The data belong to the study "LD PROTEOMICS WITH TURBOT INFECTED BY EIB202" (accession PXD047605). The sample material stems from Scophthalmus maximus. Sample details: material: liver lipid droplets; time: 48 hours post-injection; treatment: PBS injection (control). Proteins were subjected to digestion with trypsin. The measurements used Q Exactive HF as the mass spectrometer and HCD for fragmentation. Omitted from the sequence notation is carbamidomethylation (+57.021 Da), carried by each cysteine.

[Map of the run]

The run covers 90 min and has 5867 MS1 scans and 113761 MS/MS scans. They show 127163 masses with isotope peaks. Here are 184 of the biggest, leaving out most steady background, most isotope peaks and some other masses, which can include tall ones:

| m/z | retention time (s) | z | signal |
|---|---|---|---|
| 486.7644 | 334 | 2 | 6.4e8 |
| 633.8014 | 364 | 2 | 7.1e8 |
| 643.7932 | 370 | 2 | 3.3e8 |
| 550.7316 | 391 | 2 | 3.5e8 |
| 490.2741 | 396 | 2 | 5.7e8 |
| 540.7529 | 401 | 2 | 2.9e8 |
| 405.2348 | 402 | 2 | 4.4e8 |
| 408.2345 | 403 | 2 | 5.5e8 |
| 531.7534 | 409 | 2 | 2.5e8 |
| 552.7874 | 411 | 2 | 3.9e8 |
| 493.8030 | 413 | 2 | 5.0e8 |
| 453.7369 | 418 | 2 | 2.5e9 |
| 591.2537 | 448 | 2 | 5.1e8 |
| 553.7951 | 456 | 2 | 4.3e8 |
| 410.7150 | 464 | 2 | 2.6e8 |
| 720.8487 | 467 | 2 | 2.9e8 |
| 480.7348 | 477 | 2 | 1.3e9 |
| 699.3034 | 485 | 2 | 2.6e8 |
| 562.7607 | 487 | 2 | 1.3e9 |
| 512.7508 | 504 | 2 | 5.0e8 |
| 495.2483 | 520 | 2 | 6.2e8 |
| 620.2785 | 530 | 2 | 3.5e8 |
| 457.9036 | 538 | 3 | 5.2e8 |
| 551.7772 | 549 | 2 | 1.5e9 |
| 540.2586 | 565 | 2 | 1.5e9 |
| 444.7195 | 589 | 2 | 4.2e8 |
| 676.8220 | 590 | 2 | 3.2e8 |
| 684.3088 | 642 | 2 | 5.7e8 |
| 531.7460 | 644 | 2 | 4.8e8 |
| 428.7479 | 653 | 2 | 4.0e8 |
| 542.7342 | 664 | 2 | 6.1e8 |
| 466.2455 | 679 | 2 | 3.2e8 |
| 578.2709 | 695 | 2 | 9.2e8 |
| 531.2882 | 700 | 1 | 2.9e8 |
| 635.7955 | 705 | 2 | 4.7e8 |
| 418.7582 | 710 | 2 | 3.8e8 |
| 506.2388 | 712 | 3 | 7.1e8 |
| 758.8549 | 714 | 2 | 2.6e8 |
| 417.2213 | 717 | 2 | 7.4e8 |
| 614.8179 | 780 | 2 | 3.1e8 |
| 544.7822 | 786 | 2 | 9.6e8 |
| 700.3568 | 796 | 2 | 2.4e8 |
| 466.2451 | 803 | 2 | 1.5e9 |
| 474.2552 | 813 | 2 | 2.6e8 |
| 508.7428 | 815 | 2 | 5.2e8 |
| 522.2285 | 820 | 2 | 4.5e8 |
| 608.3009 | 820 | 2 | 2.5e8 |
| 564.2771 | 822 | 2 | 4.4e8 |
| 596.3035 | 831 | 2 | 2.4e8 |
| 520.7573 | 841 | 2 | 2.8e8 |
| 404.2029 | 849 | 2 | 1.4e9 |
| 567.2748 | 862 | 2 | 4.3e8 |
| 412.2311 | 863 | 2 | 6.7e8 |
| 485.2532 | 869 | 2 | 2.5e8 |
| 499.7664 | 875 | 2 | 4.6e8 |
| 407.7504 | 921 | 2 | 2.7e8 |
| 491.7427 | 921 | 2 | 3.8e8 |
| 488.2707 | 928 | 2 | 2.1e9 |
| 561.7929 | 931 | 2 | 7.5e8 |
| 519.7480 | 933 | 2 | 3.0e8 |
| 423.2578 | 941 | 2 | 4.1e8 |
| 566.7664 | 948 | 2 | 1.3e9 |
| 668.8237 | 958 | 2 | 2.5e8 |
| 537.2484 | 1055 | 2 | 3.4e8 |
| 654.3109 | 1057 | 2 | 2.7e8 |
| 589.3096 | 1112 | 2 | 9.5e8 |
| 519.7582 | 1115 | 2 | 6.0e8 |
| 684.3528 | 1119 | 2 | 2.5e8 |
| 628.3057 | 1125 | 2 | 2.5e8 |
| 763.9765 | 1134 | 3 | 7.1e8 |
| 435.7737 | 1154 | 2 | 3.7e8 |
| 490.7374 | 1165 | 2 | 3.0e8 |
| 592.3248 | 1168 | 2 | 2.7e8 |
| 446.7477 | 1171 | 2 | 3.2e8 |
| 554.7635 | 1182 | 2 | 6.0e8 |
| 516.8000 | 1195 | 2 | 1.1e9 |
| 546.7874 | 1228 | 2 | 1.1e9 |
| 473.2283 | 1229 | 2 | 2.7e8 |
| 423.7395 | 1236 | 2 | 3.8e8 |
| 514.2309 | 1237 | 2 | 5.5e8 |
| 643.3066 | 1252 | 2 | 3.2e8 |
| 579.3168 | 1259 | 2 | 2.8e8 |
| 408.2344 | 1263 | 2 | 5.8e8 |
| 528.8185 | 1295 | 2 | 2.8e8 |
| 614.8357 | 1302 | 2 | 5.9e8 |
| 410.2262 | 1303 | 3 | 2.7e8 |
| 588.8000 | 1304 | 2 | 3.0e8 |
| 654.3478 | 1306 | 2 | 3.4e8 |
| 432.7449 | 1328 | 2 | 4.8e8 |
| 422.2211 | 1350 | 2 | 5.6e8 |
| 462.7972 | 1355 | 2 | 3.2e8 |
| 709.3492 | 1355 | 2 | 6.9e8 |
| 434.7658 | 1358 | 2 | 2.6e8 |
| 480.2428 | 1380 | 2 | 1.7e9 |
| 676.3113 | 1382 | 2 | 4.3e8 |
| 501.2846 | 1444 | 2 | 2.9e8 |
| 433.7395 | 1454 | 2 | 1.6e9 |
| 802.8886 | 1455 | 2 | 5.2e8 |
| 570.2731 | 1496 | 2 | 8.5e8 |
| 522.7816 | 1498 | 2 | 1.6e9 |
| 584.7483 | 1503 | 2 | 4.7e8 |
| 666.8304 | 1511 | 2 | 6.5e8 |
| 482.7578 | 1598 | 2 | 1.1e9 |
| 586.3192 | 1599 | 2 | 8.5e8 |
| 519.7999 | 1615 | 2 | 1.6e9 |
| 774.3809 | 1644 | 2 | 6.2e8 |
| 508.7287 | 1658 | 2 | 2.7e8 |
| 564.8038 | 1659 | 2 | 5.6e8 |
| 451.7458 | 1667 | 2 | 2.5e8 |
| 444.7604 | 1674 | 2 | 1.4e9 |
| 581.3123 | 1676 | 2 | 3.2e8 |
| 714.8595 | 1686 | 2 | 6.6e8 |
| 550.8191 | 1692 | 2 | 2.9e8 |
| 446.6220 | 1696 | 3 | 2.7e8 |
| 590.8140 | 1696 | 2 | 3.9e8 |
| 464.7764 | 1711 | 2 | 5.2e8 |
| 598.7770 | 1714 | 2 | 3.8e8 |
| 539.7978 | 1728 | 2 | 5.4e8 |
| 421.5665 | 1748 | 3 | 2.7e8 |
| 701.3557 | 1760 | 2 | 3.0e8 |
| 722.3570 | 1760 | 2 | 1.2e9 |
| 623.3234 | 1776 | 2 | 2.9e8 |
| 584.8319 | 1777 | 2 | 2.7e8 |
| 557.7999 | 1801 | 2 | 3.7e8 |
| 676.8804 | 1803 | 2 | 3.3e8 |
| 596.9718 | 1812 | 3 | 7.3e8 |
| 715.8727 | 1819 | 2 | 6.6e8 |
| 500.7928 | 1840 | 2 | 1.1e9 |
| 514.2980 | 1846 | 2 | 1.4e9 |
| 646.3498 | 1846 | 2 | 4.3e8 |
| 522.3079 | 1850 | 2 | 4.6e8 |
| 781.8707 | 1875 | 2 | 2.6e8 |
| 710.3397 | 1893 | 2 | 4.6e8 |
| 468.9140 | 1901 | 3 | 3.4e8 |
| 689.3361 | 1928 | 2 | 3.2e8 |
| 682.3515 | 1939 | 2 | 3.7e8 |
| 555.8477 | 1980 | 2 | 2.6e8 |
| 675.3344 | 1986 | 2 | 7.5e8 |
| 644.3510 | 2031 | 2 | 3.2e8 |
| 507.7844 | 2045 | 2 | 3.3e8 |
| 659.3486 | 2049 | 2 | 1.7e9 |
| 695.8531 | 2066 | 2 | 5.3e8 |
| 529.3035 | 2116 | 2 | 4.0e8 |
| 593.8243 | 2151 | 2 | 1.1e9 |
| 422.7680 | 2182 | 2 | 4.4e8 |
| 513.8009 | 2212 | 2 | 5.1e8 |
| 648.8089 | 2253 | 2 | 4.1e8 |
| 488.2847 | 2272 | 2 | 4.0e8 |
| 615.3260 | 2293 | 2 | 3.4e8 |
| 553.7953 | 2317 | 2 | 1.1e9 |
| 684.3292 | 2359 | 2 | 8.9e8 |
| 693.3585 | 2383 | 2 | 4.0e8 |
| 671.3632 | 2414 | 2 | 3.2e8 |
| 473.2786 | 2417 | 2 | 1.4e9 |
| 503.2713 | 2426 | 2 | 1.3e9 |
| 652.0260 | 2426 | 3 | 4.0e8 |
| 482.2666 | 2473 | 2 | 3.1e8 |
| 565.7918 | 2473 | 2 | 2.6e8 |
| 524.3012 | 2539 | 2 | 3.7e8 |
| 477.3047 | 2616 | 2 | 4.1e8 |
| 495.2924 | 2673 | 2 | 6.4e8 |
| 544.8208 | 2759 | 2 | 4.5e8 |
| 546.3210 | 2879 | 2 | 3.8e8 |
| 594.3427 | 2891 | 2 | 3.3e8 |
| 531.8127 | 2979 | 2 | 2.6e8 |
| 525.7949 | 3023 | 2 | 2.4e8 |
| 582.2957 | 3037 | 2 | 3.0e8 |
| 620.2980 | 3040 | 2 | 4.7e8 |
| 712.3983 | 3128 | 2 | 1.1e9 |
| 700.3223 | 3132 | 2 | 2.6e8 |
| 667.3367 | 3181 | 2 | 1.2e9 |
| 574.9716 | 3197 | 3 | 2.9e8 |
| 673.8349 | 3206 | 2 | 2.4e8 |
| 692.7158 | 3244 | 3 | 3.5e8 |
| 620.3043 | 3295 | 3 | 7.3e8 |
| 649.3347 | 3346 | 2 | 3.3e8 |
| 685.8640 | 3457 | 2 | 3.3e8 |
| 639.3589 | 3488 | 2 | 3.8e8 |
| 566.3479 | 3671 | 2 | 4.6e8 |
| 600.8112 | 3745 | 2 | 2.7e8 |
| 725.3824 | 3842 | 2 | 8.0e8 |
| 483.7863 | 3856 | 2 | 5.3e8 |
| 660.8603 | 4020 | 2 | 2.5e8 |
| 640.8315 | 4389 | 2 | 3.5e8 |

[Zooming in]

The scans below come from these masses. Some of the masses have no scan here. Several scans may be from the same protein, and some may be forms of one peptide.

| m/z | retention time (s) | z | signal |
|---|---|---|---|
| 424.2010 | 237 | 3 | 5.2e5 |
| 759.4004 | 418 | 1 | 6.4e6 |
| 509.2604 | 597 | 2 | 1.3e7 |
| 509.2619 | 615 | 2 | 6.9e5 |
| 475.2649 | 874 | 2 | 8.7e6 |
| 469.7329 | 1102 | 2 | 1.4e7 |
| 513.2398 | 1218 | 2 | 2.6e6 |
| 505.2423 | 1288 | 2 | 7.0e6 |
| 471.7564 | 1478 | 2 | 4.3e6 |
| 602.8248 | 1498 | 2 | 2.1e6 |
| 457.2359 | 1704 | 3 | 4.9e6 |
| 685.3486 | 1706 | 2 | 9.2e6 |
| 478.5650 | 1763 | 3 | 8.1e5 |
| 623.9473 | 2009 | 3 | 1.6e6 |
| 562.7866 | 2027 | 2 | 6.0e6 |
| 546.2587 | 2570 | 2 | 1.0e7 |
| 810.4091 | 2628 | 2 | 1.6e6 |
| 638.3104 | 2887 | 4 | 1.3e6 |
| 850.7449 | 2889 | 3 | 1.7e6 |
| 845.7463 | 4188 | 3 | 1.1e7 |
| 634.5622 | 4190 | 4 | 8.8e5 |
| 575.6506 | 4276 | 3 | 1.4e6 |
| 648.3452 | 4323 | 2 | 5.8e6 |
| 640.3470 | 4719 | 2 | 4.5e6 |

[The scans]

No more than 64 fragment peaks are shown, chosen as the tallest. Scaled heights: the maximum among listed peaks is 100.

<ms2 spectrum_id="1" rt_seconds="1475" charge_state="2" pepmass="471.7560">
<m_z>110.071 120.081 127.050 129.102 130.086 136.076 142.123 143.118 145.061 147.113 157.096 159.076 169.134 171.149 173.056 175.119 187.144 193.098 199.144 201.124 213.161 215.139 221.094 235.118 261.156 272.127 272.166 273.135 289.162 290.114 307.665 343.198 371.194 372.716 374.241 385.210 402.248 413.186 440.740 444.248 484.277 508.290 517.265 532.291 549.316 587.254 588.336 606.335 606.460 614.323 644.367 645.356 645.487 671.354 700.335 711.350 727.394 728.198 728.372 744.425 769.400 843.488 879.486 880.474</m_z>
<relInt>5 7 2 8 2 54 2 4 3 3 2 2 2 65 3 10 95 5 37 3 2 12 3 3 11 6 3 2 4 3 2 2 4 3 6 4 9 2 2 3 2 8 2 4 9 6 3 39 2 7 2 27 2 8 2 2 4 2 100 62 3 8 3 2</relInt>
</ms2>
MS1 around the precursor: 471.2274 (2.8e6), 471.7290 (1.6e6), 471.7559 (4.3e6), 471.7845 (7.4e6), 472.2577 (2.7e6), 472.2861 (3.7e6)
Fragment ions: Y immonium = 136.08, y1 = 175.12, a2 = 187.14, internal GY-CO = 193.10, b2 = 215.14, internal GY = 221.09, b3 = 272.17, y4 = 508.29, y5 = 671.35, y6-NH3 = 711.35, y6 = 728.37
Best candidate: TIGYGYIR (0.80) / none of these (0.20)
Source protein: Sarcosine dehydrogenase, mitochondrial (SMAX5B_003545, A0A2U9CF63), if the peptide is right
Probable second peptide in the scan: VVVGDVLNK/2 at m/z 471.78, with y1 = 147.11, b2 = 199.14, y2 = 261.16, y3 = 374.24, y5 = 588.34, y6 = 645.36, y7 = 744.43

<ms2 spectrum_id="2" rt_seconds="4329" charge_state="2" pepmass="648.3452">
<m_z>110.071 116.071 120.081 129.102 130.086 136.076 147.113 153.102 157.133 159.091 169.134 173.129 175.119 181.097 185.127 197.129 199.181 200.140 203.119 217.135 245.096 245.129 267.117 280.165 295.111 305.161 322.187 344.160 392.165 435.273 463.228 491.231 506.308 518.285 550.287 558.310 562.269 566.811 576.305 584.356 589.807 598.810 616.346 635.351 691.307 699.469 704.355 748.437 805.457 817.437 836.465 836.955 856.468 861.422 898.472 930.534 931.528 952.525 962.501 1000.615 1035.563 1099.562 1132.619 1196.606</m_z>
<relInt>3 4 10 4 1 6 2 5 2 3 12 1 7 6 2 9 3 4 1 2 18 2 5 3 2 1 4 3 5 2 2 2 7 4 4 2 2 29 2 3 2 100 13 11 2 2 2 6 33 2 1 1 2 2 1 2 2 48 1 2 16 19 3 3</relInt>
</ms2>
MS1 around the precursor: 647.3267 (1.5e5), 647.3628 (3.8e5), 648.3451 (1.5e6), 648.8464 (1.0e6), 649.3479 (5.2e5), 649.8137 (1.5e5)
Fragment ions: F immonium = 120.08, internal AI-CO = 157.13, a2 = 169.13, y1 = 175.12, internal AI = 185.13, b2 = 197.13, internal PM[Oxidation] = 245.10, internal M[Oxidation]F-CO = 267.12, b3-CH4SO = 280.17, internal M[Oxidation]F = 295.11, y2-NH3 = 305.16, y2 = 322.19, b3 = 344.16, internal PM[Oxidation]F = 392.17, y3 = 435.27, b4 = 491.23, y4 = 506.31, y9-CH4SO^2 = 518.29, y9^2 = 550.29, internal PM[Oxidation]FGL = 562.27, y10-CH4SO^2 = 566.81, y10-H2O^2 = 589.81, y10^2 = 598.81, prec-CH4SO^2 = 616.35, y5 = 635.35, y6 = 748.44, y7 = 805.46, b8 = 861.42, y8 = 952.53, y9-CH4SO = 1035.56, y9 = 1099.56, y10-CH4SO = 1132.62, y10 = 1196.61
Best candidate: VPM[Oxidation]FGLEAIFR (0.99)
Source protein: Sarcosine dehydrogenase, mitochondrial (SMAX5B_003545, A0A2U9CF63)

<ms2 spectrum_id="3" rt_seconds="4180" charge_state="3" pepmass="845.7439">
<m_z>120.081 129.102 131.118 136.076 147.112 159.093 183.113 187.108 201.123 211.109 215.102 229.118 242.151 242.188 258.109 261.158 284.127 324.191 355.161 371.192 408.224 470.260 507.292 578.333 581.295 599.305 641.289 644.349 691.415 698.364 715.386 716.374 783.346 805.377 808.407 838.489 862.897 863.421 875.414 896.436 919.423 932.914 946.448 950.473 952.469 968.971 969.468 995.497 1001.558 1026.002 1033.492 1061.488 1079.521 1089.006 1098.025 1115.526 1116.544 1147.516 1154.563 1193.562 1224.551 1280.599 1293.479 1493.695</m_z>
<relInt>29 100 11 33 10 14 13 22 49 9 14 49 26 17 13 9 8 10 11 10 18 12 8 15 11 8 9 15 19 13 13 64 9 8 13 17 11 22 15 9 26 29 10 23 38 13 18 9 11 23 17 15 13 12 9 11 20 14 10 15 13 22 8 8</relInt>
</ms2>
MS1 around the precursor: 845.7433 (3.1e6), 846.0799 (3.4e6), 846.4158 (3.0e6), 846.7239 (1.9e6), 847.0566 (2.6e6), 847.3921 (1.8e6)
Fragment ions: F immonium = 120.08, y1-H2O = 129.10, y1 = 147.11, a2 = 201.12, b2-H2O = 211.11, b2 = 229.12, b3-H2O = 324.19, internal LQE = 371.19, b4 = 470.26, b5-H2O = 581.30, b5 = 599.31, b6 = 698.36, y6 = 716.37, y14^2 = 805.38, y15^2 = 862.90, y16^2 = 919.42, y8 = 950.47, y17^2 = 968.97, y17^2 M+1 = 969.47, y18^2 = 1033.49, y9-H2O = 1061.49, y9 = 1079.52, y19-NH3^2 = 1089.01, y10 = 1193.56, y11 = 1280.60
Best candidate: EVLQEVLDTDLSNESFPFSTHK (0.99)
Source protein: Sarcosine dehydrogenase, mitochondrial (SMAX5B_003545, A0A2U9CF63)
Probable second peptide in the scan: LEFQGVPGGGWWYDACAGANLNR/3 at m/z 846.73, with y6 = 644.35, y7 = 715.39, y8 = 875.41, y9 = 946.45, y11 = 1224.55

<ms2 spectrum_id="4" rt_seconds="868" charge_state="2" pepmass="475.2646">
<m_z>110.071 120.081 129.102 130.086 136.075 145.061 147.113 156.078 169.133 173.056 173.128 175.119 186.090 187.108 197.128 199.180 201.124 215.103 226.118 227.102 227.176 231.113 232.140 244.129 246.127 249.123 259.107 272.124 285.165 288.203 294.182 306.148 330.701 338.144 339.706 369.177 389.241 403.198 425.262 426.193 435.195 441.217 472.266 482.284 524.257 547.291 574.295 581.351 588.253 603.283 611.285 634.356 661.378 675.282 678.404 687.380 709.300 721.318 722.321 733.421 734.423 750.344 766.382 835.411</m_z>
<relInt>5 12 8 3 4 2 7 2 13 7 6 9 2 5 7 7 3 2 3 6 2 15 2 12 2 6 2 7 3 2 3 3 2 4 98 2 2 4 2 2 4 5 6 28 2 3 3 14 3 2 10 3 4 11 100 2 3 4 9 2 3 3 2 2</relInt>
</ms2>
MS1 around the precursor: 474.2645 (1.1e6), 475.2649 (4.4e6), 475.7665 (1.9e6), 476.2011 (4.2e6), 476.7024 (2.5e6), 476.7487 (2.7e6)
Fragment ions: H immonium = 110.07, a2 = 145.06, internal VP-CO = 169.13, b2 = 173.06, y1 = 175.12, internal VP = 197.13, a3 = 244.13, b3 = 272.12, y2 = 288.20, y6^2 = 339.71, b4 = 369.18, y7^2 = 389.24, y3 = 425.26, y4 = 482.28, y5 = 581.35, y6-NH3 = 661.38, y6 = 678.40
Best candidate: N[Deamidated]GVPVGHLR (0.98)
Source protein: Sarcosine dehydrogenase, mitochondrial (SMAX5B_003545, A0A2U9CF63)

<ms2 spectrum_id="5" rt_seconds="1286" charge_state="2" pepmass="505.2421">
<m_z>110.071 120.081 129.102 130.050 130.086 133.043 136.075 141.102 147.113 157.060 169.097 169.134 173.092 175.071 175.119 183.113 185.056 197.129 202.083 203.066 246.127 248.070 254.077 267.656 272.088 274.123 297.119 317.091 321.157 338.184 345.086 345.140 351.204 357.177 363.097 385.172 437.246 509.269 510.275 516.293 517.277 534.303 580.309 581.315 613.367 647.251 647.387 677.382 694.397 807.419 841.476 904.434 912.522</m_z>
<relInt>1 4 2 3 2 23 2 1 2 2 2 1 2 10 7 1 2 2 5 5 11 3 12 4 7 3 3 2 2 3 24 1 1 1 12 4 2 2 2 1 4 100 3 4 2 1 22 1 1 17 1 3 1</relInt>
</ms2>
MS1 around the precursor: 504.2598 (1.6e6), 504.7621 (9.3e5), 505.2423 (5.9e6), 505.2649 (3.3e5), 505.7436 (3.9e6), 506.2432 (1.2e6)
Fragment ions: C(cam) immonium = 133.04, Y immonium = 136.08, internal PV-CO = 169.13, a2 = 175.07, y1 = 175.12, b2-H2O = 185.06, internal PV = 197.13, b2 = 203.07, internal CL-CO = 246.13, internal SC = 248.07, y4^2 = 267.66, internal CL = 274.12, y2-NH3 = 321.16, y2 = 338.18, b3-H2O = 345.09, b3 = 363.10, y3 = 437.25, y4-H2O = 516.29, y4-NH3 = 517.28, y4 = 534.30, y5 = 647.39, y6 = 807.42
Best candidate: DSCLPVYR (0.99)
Source protein: Sarcosine dehydrogenase, mitochondrial (SMAX5B_003545, A0A2U9CF63)

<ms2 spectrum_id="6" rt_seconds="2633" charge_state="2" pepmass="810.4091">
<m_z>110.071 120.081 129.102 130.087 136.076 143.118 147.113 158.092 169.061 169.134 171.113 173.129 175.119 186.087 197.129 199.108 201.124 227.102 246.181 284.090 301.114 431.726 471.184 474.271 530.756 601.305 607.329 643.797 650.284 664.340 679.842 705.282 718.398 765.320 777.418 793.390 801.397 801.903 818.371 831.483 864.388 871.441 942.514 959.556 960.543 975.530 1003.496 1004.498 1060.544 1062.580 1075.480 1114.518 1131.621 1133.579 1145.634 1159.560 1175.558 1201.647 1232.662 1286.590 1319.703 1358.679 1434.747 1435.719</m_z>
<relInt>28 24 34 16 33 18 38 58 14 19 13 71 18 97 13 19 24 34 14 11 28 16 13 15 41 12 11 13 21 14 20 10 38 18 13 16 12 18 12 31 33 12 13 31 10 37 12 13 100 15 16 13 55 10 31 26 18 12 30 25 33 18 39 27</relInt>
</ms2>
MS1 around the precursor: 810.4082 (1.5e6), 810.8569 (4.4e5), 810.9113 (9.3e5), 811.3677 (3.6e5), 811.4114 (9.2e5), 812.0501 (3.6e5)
Fragment ions: y1-H2O = 129.10, y1-NH3 = 130.09, y1 = 147.11, a2 = 158.09, b2-NH3 = 169.06, b2 = 186.09, y2 = 246.18, b3-NH3 = 284.09, b3 = 301.11, b5-H2O = 471.18, y6 = 718.40, prec-H2O^2 = 801.40, prec-NH3^2 = 801.90, y7 = 831.48, y8-NH3 = 942.51, y10 = 1131.62, y11 = 1232.66, y12 = 1319.70, y13 = 1434.75
Best candidate: NADSTATQLTEELVK (0.99)
Source protein: Putative regulation of nuclear pre-mRNA domain-containing protein 1B (SMAX5B_002621, A0A2U9C168)

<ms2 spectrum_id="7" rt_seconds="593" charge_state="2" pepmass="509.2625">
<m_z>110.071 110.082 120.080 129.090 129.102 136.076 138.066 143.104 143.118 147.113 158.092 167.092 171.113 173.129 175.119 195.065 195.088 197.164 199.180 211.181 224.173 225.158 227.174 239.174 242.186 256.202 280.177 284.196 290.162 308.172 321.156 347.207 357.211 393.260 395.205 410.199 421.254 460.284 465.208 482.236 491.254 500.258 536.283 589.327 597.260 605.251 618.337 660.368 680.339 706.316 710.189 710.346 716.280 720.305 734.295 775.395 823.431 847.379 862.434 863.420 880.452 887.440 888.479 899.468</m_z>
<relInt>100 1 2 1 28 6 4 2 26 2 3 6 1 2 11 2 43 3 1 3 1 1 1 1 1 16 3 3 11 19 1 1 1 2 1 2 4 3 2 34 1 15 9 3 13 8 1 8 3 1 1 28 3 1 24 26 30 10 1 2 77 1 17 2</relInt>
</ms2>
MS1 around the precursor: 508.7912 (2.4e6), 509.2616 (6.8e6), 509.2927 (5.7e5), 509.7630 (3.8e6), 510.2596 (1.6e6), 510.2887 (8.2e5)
Fragment ions: H immonium = 110.07, Y immonium = 136.08, internal GI-CO = 143.12, y1-NH3 = 158.09, a2 = 167.09, internal GI = 171.11, y1 = 175.12, b2 = 195.09, internal II-CO = 199.18, internal II = 227.17, a3 = 280.18, internal GII = 284.20, b3-H2O = 290.16, b3 = 308.17, y2-NH3 = 321.16, a4 = 393.26, y3 = 395.21, b4 = 421.25, y4-NH3 = 465.21, y4 = 482.24, prec-H2O^2 = 500.26, b5 = 536.28, y5 = 597.26, b7 = 680.34, y6 = 710.35, y7 = 823.43, y8-H2O = 862.43, y8-NH3 = 863.42, y8 = 880.45
Best candidate: HGIIDSGYR (0.90)
Source protein: Sarcosine dehydrogenase, mitochondrial (SMAX5B_003545, A0A2U9CF63)
Probable second peptide in the scan: KLDAELTAR/2 at m/z 508.79, with b2 = 242.19, b3 = 357.21, y5 = 589.33, y6 = 660.37, y7 = 775.40, y8 = 888.48

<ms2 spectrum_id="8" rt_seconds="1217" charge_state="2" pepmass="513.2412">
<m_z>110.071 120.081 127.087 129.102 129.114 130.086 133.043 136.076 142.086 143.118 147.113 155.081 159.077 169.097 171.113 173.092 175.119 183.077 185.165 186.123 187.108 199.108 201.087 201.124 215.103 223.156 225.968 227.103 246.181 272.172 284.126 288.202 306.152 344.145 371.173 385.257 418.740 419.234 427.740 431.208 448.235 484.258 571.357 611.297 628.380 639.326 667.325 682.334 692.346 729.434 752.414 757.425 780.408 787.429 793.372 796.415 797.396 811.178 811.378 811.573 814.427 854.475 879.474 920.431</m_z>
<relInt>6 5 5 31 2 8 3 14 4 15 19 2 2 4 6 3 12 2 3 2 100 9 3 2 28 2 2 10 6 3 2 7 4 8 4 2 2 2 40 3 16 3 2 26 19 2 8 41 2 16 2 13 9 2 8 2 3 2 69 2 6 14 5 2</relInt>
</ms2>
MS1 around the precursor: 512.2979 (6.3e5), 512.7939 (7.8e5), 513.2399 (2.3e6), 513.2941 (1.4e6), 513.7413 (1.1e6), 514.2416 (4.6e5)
Fragment ions: R immonium = 129.11, C(cam) immonium = 133.04, Y immonium = 136.08, internal EA-CO = 173.09, y1 = 175.12, internal EA-H2O = 183.08, a2 = 187.11, internal EA = 201.09, b2 = 215.10, y2 = 288.20, y4^2 = 306.15, b3 = 344.15, y3-NH3 = 431.21, y3 = 448.24, y4 = 611.30, y5 = 682.33, y6-H2O = 793.37, y6 = 811.38
Best candidate: DVEAYCLR (0.99)
Source protein: Signal peptide, CUB and EGF-like domain-containing protein 2 (F2P81_004507, A0A6A4THE0)

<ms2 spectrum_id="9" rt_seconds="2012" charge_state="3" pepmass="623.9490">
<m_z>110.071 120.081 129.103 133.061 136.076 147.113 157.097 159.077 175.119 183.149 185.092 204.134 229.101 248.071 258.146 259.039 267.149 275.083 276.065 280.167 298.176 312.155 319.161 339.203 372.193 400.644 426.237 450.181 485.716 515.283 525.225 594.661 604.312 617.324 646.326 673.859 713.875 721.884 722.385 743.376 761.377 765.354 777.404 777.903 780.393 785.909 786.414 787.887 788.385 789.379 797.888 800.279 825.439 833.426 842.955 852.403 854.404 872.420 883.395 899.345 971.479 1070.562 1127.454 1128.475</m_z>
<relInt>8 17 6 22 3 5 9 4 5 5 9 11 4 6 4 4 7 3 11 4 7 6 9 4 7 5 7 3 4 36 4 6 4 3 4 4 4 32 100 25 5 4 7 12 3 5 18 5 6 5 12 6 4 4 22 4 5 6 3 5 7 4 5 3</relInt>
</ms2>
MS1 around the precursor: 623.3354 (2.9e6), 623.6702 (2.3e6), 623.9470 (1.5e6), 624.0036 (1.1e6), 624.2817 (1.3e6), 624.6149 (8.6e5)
Fragment ions: H immonium = 110.07, y1-H2O = 129.10, y1 = 147.11, y2 = 204.13, a2 = 248.07, y5^2 = 258.15, b2 = 276.07, internal PVD = 312.16, y3 = 319.16, y7^2 = 372.19, b6^2 = 400.64, b7^2 = 450.18, y5 = 515.28, internal NCLH = 525.23, y11^2 = 604.31, y6 = 646.33, y7 = 743.38, y14-NH3^2 = 789.38, y14^2 = 797.89, b6 = 800.28, y8-H2O = 854.40, y8 = 872.42, b7 = 899.35, y9 = 971.48, y10 = 1070.56, b9 = 1127.45
Best candidate: DCNCLHVVEPMPVDGK (0.99)
Source protein: Signal peptide, CUB and EGF-like domain-containing protein 2 (F2P81_004507, A0A6A4THE0)

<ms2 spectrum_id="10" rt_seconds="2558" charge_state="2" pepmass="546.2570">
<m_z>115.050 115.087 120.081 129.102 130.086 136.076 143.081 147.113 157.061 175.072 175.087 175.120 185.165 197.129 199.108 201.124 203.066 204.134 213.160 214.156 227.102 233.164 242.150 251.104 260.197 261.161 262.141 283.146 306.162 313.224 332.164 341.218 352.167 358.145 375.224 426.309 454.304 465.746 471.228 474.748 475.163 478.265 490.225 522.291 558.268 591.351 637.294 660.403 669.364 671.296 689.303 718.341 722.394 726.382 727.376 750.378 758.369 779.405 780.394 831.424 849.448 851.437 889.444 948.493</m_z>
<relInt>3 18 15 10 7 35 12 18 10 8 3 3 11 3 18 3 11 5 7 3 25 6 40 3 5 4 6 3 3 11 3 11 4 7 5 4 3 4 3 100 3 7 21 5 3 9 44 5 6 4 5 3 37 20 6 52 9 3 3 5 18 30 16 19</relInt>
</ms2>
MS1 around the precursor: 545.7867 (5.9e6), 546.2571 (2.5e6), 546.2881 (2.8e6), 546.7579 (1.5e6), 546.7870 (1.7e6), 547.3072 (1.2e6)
Fragment ions: F immonium = 120.08, y1-H2O = 129.10, y1-NH3 = 130.09, Y immonium = 136.08, y1 = 147.11, a2 = 175.07, b2 = 203.07, y2 = 262.14, y3 = 375.22, y4 = 522.29, y5 = 669.36, y6 = 726.38, y7 = 889.44
Best candidate: SDYGFFIDK (0.99)
Source protein: Sarcosine dehydrogenase, mitochondrial (SMAX5B_003545, A0A2U9CF63)
Probable second peptide in the scan: AGLVLFGNDGK/2 at m/z 545.80, with y2 = 204.13, b3 = 242.15, b4 = 341.22, b5 = 454.30, y5 = 490.23, y6 = 637.29, y7 = 750.38, y8 = 849.45

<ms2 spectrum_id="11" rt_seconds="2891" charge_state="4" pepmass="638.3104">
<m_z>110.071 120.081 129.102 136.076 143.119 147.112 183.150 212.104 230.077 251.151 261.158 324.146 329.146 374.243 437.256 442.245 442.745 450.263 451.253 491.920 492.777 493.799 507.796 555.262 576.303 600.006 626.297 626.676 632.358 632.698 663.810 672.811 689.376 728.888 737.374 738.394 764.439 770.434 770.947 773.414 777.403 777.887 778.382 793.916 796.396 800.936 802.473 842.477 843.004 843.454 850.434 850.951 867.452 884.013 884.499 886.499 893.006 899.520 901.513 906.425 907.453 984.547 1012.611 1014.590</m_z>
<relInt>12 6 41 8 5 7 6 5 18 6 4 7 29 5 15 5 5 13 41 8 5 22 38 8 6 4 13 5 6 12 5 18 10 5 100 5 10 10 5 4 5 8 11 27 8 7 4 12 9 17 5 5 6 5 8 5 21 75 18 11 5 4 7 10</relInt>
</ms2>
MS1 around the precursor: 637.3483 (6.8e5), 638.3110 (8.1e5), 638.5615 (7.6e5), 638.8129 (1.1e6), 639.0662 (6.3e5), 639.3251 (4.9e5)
Fragment ions: H immonium = 110.07, F immonium = 120.08, y1-H2O = 129.10, y1 = 147.11, b2 = 324.15, y4 = 555.26, y5 = 626.30, b11-H2O^2 = 663.81, b11^2 = 672.81, b13^2 = 777.89, y7-H2O = 778.38, y7 = 796.40, y8 = 867.45, b16^2 = 906.43
Best candidate: HWHADLRPDDTPLEAGLAFTCK (0.90)
Source protein: Sarcosine dehydrogenase, mitochondrial (SMAX5B_003545, A0A2U9CF63)
Probable second peptide in the scan: KTGGLGHIHIPLLSDLNK/3 at m/z 638.37, with y2 = 261.16, y3 = 374.24, y5 = 576.30, b8 = 764.44, y7 = 802.47, y8 = 899.52, y9 = 1012.61, b10 = 1014.59

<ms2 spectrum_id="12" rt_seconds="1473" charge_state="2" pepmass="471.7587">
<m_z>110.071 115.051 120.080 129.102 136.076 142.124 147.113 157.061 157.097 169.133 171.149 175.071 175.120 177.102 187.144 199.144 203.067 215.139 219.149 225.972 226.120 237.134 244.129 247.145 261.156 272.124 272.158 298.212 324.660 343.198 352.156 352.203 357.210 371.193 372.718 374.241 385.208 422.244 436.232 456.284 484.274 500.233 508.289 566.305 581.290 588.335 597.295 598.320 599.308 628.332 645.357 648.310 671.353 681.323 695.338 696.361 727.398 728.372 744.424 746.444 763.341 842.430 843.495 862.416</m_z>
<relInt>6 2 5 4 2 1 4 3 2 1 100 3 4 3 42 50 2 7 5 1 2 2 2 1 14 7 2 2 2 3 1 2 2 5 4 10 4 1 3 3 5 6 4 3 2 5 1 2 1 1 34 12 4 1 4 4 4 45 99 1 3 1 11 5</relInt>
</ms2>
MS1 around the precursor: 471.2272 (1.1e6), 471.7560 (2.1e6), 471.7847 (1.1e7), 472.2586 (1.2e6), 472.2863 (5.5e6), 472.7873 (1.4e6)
Fragment ions: Y immonium = 136.08, y1 = 175.12, a2 = 187.14, b2 = 215.14, b3 = 272.16, y4 = 508.29, y5 = 671.35, y6 = 728.37
Best candidate: TIGYGYIR (0.90)
Source protein: Sarcosine dehydrogenase, mitochondrial (SMAX5B_003545, A0A2U9CF63)
Probable second peptide in the scan: VVVGDVLNK/2 at m/z 471.78, with y1 = 147.11, b2 = 199.14, y2 = 261.16, b3 = 298.21, y3 = 374.24, y5 = 588.34, y6 = 645.36, y7 = 744.42, y8 = 843.50

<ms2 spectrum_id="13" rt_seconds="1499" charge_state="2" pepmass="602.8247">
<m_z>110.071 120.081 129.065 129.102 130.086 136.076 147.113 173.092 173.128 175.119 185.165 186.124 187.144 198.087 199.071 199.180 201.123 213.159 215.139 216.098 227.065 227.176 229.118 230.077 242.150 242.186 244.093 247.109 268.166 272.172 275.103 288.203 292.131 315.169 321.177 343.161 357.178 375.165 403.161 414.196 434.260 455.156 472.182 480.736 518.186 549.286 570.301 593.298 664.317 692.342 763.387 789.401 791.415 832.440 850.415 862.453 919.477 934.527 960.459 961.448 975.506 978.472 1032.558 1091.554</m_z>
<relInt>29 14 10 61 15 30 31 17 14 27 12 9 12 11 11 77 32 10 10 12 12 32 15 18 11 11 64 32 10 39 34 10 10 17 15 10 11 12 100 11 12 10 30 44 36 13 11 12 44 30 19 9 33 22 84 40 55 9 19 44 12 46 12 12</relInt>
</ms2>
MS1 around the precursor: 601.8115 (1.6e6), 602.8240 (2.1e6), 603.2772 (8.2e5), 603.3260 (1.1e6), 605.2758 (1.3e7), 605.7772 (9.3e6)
Fragment ions: y1-H2O = 129.10, y1-NH3 = 130.09, y1 = 147.11, a2 = 199.18, b2 = 227.18, internal QSV = 315.17, y3 = 321.18, y4 = 434.26, y9-H2O^2 = 480.74, y5 = 549.29, y6 = 664.32, y7 = 763.39, y8 = 850.42, y9-H2O = 960.46, y9-NH3 = 961.45, y9 = 978.47, y10 = 1091.55
Best candidate: LLQSVDDLSSK (0.99)
Source protein: Tetratricopeptide repeat domain 4 (ttc4, A0A8D3BY99)

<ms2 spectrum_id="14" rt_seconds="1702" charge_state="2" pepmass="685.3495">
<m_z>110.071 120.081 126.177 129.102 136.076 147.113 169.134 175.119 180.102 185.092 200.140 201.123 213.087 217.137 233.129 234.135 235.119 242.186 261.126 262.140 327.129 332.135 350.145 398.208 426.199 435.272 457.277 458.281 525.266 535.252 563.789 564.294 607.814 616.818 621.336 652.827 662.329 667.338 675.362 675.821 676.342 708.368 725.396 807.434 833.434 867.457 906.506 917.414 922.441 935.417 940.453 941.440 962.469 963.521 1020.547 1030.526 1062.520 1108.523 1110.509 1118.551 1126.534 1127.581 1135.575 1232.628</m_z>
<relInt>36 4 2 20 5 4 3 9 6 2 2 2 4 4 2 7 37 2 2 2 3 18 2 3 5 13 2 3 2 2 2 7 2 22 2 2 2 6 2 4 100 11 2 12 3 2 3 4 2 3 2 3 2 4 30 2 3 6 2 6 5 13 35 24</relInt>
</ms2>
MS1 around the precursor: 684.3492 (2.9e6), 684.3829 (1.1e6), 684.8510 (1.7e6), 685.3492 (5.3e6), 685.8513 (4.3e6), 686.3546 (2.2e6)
Fragment ions: H immonium = 110.07, F immonium = 120.08, y1 = 175.12, internal PD-CO = 185.09, internal PD = 213.09, b2 = 235.12, internal PDGG = 327.13, b3-H2O = 332.14, b3 = 350.15, internal PDGGV = 426.20, y3 = 435.27, internal PDGGVV = 525.27, y12-H2O^2 = 607.81, y12^2 = 616.82, y5 = 621.34, b7 = 662.33, prec-H2O^2 = 676.34, y6 = 708.37, y7 = 807.43, y8 = 906.51, b10-H2O = 917.41, b10 = 935.42, y9 = 963.52, y10 = 1020.55, y11-NH3 = 1118.55, y11 = 1135.58, y12 = 1232.63
Best candidate: HPDGGVVSADFIR (0.99)
Source protein: Sarcosine dehydrogenase, mitochondrial (SMAX5B_003545, A0A2U9CF63)

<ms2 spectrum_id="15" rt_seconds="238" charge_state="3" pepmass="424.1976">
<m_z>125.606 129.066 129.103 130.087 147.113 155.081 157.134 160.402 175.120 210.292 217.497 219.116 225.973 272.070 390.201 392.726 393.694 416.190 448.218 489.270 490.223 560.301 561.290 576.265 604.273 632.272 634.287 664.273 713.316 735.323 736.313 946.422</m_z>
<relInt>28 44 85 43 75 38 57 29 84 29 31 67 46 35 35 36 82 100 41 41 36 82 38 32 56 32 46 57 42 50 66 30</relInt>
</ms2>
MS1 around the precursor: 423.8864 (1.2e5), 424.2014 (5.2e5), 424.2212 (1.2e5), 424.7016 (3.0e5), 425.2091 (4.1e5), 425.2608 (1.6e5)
Fragment ions: nothing assigned
Best candidate: none found

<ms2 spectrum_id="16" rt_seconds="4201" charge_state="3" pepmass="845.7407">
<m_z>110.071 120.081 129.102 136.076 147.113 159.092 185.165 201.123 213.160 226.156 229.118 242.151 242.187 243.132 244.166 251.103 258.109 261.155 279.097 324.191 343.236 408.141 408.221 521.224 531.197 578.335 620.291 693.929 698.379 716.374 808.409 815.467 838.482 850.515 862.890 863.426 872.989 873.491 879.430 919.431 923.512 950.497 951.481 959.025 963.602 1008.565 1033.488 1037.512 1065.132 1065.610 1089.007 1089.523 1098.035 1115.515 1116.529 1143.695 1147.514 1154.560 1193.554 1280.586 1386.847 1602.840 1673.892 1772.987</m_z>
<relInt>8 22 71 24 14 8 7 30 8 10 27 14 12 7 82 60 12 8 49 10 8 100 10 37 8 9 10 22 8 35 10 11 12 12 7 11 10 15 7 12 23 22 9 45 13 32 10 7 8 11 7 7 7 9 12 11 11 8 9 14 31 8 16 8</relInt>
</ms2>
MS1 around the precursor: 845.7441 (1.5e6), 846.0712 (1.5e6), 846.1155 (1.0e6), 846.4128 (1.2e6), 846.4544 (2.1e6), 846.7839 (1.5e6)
The same precursor as scan 3 and at about the same time. Recurring here: scan 3's b2, y1, y6, y10, y11, y15^2, y16^2 and y18^2.
Fragment ions: H immonium = 110.07, F immonium = 120.08, y1-H2O = 129.10, y1 = 147.11, a2 = 201.12, b2 = 229.12, b3-H2O = 324.19, y6 = 716.37, y15^2 = 862.89, y16^2 = 919.43, y18^2 = 1033.49, y19-NH3^2 = 1089.01, y10 = 1193.55, y11 = 1280.59
Best candidate: EVLQEVLDTDLSNESFPFSTHK (0.90)
Source protein: Sarcosine dehydrogenase, mitochondrial (SMAX5B_003545, A0A2U9CF63)

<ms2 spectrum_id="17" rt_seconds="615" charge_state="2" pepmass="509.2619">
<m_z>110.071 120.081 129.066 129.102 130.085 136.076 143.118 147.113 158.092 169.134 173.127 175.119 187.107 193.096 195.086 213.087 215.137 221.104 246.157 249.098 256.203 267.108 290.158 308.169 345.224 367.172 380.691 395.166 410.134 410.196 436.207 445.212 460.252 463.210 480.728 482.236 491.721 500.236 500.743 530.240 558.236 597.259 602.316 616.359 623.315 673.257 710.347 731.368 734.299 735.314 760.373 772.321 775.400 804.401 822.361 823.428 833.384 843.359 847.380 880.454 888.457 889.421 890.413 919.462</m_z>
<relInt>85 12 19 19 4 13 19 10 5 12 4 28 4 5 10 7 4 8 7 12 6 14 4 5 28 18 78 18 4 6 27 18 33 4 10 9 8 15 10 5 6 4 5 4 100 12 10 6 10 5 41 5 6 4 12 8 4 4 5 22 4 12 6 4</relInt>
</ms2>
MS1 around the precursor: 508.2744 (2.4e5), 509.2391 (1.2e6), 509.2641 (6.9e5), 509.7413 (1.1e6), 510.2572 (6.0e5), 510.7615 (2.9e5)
The same precursor as scan 7 and at about the same time. Shared peaks include scan 7's b2, b3, y1, y4, y5, y6, y7 and y8.
Fragment ions: H immonium = 110.07, Y immonium = 136.08, y1-NH3 = 158.09, y1 = 175.12, b2 = 195.09, b3-H2O = 290.16, b3 = 308.17, y4 = 482.24, prec-NH3^2 = 500.74, y5 = 597.26, b6 = 623.32, y6 = 710.35, y7 = 823.43, y8 = 880.45
Best candidate: HGIIDSGYR (0.99)
Source protein: Sarcosine dehydrogenase, mitochondrial (SMAX5B_003545, A0A2U9CF63)

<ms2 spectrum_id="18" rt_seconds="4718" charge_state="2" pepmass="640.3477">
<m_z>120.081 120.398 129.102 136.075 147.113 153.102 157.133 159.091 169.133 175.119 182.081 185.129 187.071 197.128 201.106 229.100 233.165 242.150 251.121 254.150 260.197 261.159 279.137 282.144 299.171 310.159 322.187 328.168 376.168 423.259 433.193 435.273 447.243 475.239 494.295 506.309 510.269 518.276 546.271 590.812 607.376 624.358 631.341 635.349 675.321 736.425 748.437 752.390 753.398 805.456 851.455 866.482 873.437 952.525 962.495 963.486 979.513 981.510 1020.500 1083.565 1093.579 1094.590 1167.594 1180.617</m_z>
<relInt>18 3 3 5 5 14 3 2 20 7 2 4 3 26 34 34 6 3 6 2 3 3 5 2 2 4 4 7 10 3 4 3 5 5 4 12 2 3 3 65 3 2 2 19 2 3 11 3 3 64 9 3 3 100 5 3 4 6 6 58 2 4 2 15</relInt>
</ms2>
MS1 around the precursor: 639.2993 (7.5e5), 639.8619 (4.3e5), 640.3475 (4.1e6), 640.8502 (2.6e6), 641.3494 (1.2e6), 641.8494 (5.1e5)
Compared with scan 2, this peptide measures about 15.99 Da lighter. The peaks in common include that scan's y1, y2, y3, y4, y5, y6, y7 and y8. Shifted by that mass, divided by the ion's charge: scan 2's b3 to 328.17, b4 to 475.24, y9 to 1083.57, y10 to 1180.62, y10^2 to 590.81.
Fragment ions: F immonium = 120.08, internal AI-CO = 157.13, a2 = 169.13, y1 = 175.12, internal AI = 185.13, b2 = 197.13, internal PM-CO = 201.11, internal PM = 229.10, internal IF-CO = 233.17, internal IF = 261.16, b3-H2O = 310.16, y2 = 322.19, b3 = 328.17, internal PMF = 376.17, internal PMFG = 433.19, y3 = 435.27, a4 = 447.24, b4 = 475.24, y4 = 506.31, internal PMFGL = 546.27, y10^2 = 590.81, prec-H2O^2 = 631.34, y5 = 635.35, internal PMFGLE = 675.32, y6 = 748.44, y7 = 805.46, y8 = 952.53, y9 = 1083.57, y10 = 1180.62
Best candidate: VPMFGLEAIFR (0.99)
Source protein: Sarcosine dehydrogenase, mitochondrial (SMAX5B_003545, A0A2U9CF63)

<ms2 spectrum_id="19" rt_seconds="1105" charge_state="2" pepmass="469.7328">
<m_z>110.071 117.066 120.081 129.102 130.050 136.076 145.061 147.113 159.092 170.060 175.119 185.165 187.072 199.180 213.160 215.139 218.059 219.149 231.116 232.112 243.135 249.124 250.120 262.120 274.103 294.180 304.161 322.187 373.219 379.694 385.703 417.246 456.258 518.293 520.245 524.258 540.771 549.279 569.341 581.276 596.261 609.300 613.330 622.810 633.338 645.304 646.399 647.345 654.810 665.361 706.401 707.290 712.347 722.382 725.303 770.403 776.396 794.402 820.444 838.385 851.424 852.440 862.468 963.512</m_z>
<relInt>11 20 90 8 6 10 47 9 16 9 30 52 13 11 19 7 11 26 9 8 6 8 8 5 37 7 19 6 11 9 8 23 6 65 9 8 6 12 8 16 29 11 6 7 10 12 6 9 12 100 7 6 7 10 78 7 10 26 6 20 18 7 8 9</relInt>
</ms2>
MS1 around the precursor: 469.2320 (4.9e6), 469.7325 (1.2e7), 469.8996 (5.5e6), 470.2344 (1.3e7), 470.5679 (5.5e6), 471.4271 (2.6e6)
Fragment ions: a2 = 117.07, F immonium = 120.08, b2 = 145.06, y1 = 175.12, internal GE = 187.07, internal TL = 215.14, internal LE = 243.14, internal FT = 249.12, b3 = 274.10, y2 = 304.16, y3 = 417.25, y4 = 518.29, y5-H2O = 647.35, y5 = 665.36, y6-H2O = 776.40, y6 = 794.40, y7 = 851.42
Best candidate: SGEFTLER (0.99)
Source protein: Sarcosine dehydrogenase, mitochondrial (SMAX5B_003545, A0A2U9CF63)

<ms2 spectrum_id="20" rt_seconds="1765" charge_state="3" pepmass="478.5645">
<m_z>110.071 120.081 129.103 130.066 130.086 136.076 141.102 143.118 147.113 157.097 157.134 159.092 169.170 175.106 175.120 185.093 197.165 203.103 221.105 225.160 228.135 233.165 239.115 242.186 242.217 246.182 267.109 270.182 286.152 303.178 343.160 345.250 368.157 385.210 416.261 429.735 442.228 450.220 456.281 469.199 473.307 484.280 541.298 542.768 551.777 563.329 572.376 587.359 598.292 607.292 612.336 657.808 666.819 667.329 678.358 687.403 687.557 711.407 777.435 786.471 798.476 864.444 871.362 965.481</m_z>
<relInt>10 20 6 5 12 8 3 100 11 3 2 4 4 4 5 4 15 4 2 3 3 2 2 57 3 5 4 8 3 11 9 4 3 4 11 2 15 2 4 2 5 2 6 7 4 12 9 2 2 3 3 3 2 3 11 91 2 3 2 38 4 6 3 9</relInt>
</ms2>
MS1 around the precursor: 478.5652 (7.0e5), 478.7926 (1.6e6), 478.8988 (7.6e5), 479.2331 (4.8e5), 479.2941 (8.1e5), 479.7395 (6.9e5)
Fragment ions: H immonium = 110.07, F immonium = 120.08, W immonium = 159.09, a2 = 175.11, y1 = 175.12, b2-H2O = 185.09, b2 = 203.10, y2-NH3 = 286.15, y2 = 303.18, internal TEH = 368.16, y3 = 416.26, b4 = 469.20, y8-H2O^2 = 542.77, y8^2 = 551.78, y4 = 563.33, y9-H2O^2 = 607.29, y10-H2O^2 = 657.81, y10^2 = 666.82, y5 = 678.36, y6 = 864.44, b7 = 871.36, y7 = 965.48
Best candidate: TTEHTWDFIQR (0.99)
Source protein: Tumor protein p53-inducible protein 11 (F2P81_006609, A0A6A4TCT7)

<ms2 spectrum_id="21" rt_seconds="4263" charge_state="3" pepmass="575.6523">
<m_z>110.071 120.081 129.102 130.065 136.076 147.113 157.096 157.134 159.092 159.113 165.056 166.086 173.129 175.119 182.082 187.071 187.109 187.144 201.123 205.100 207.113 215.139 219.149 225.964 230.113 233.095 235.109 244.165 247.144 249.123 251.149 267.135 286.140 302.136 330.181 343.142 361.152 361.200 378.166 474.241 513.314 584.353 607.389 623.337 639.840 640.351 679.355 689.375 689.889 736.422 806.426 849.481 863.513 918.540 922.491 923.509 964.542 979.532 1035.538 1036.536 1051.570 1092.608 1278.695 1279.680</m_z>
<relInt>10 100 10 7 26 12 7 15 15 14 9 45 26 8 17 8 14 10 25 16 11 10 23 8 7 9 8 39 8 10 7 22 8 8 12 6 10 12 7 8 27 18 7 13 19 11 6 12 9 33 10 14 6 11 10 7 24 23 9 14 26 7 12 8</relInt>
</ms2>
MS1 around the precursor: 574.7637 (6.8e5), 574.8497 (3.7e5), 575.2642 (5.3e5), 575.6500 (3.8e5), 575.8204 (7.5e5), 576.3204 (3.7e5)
Fragment ions: H immonium = 110.07, F immonium = 120.08, y1-H2O = 129.10, y1 = 147.11, W immonium = 159.09, a2 = 173.13, b2 = 201.12, y2 = 244.17, internal VGE = 286.14, b3-H2O = 330.18, y5 = 607.39, y11^2 = 639.84, y12^2 = 689.38, y6 = 736.42, y14^2 = 806.43, y8 = 979.53, y9 = 1092.61, y11 = 1278.70
Best candidate: LSFVGELGWELHIPK (0.99)
Source protein: Sarcosine dehydrogenase, mitochondrial (SMAX5B_003545, A0A2U9CF63)

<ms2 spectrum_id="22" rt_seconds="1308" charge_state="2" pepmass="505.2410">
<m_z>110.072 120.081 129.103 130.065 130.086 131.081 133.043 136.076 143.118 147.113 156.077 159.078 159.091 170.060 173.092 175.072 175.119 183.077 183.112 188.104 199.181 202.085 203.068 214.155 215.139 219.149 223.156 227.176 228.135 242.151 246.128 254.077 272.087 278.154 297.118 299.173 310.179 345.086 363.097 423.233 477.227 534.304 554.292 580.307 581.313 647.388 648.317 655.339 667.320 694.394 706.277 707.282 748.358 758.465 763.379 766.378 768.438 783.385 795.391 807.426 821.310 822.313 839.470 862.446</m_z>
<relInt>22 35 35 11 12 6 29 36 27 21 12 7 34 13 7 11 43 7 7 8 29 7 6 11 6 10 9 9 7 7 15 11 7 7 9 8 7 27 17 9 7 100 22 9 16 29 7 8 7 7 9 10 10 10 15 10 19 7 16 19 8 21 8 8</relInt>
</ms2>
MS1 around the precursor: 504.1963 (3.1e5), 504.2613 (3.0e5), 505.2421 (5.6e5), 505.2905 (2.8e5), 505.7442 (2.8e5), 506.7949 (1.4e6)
Same precursor as scan 5 and at about the same time. The peaks in common include scan 5's b2, b3, y1, y4, y5 and y6.
Fragment ions: C(cam) immonium = 133.04, Y immonium = 136.08, a2 = 175.07, y1 = 175.12, b2 = 203.07, b3-H2O = 345.09, b3 = 363.10, y4 = 534.30, y5 = 647.39, y6 = 807.43
Best candidate: DSCLPVYR (0.98)
Source protein: Sarcosine dehydrogenase, mitochondrial (SMAX5B_003545, A0A2U9CF63)

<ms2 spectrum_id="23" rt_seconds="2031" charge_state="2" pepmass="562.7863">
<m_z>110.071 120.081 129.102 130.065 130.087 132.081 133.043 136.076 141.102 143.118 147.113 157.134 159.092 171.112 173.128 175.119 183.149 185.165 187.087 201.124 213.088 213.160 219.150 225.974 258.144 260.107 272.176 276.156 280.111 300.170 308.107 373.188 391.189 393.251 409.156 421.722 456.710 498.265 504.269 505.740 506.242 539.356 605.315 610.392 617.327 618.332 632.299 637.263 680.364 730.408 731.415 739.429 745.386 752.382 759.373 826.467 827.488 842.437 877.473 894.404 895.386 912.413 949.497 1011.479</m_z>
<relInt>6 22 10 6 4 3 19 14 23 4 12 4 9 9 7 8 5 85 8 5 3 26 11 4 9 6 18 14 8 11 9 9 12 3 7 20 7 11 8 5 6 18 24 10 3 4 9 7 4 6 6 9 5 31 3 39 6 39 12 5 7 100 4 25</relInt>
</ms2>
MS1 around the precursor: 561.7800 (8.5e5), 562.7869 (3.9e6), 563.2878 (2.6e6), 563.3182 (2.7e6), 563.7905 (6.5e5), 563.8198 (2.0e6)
Fragment ions: F immonium = 120.08, y1-H2O = 129.10, y1-NH3 = 130.09, C(cam) immonium = 133.04, y1 = 147.11, a2 = 185.17, b2 = 213.16, y2-H2O = 258.14, internal VC = 260.11, y2 = 276.16, internal CF-CO = 280.11, internal CF = 308.11, b3 = 373.19, y3 = 391.19, internal CFT = 409.16, y7^2 = 456.71, y4 = 504.27, y8^2 = 506.24, y5 = 605.32, y6 = 752.38, y7-H2O = 894.40, y7-NH3 = 895.39, y7 = 912.41, y8 = 1011.48
Best candidate: IVCFTIDEK (0.99)
Source protein: Sarcosine dehydrogenase, mitochondrial (SMAX5B_003545, A0A2U9CF63)

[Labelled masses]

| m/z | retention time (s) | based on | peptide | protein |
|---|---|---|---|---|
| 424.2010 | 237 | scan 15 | unknown | - |
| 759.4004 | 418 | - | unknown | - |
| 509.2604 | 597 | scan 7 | HGIIDSGYR | Sarcosine dehydrogenase, mitochondrial (A0A2U9CF63) |
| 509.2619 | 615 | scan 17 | HGIIDSGYR | Sarcosine dehydrogenase, mitochondrial (A0A2U9CF63) |
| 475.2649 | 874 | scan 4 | N[Deamidated]GVPVGHLR | Sarcosine dehydrogenase, mitochondrial (A0A2U9CF63) |
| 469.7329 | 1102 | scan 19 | SGEFTLER | Sarcosine dehydrogenase, mitochondrial (A0A2U9CF63) |
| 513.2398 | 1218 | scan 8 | DVEAYCLR | Signal peptide, CUB and EGF-like domain-containing protein 2 (A0A6A4THE0) |
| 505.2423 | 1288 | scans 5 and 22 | DSCLPVYR | Sarcosine dehydrogenase, mitochondrial (A0A2U9CF63) |
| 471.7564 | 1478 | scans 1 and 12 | TIGYGYIR | Sarcosine dehydrogenase, mitochondrial (A0A2U9CF63) |
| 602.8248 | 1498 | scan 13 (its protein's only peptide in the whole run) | LLQSVDDLSSK | ttc4 (rests on one peptide) |
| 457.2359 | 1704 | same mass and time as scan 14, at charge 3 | HPDGGVVSADFIR | Sarcosine dehydrogenase, mitochondrial (A0A2U9CF63) |
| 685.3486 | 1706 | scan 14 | HPDGGVVSADFIR | Sarcosine dehydrogenase, mitochondrial (A0A2U9CF63) |
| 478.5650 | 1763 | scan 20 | TTEHTWDFIQR | Tumor protein p53-inducible protein 11 (A0A6A4TCT7) |
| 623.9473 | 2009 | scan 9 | DCNCLHVVEPMPVDGK | Signal peptide, CUB and EGF-like domain-containing protein 2 (A0A6A4THE0) |
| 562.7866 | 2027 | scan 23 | IVCFTIDEK | Sarcosine dehydrogenase, mitochondrial (A0A2U9CF63) |
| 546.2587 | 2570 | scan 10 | SDYGFFIDK | Sarcosine dehydrogenase, mitochondrial (A0A2U9CF63) |
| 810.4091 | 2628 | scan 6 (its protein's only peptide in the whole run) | NADSTATQLTEELVK | Putative regulation of nuclear pre-mRNA domain-containing protein 1B (A0A2U9C168) (rests on one peptide) |
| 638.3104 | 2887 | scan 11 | HWHADLRPDDTPLEAGLAFTCK | Sarcosine dehydrogenase, mitochondrial (A0A2U9CF63) |
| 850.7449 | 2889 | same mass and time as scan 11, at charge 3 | HWHADLRPDDTPLEAGLAFTCK | Sarcosine dehydrogenase, mitochondrial (A0A2U9CF63) |
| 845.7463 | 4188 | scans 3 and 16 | EVLQEVLDTDLSNESFPFSTHK | Sarcosine dehydrogenase, mitochondrial (A0A2U9CF63) |
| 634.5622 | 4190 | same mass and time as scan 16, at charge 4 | EVLQEVLDTDLSNESFPFSTHK | Sarcosine dehydrogenase, mitochondrial (A0A2U9CF63) |
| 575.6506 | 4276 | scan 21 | LSFVGELGWELHIPK | Sarcosine dehydrogenase, mitochondrial (A0A2U9CF63) |
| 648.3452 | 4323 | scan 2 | VPM[Oxidation]FGLEAIFR | Sarcosine dehydrogenase, mitochondrial (A0A2U9CF63) |
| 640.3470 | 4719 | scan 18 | VPMFGLEAIFR | Sarcosine dehydrogenase, mitochondrial (A0A2U9CF63) |

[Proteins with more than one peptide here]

- Scans 2, 3, 4, 5, 7, 10, 11, 12, 14, 16, 17, 18, 19, 21, 22 and 23: 12 peptides of Sarcosine dehydrogenase, mitochondrial (SMAX5B_003545, A0A2U9CF63). These scans cover residues 689-710, 724-746, 755-763, 776-797, 822-850 and 852-889 of its 916 residues. Scan 1 may belong here too.
- Scans 8 and 9: 2 peptides of Signal peptide, CUB and EGF-like domain-containing protein 2 (F2P81_004507, A0A6A4THE0). These scans cover residues 1124-1147 of its 1257 residues.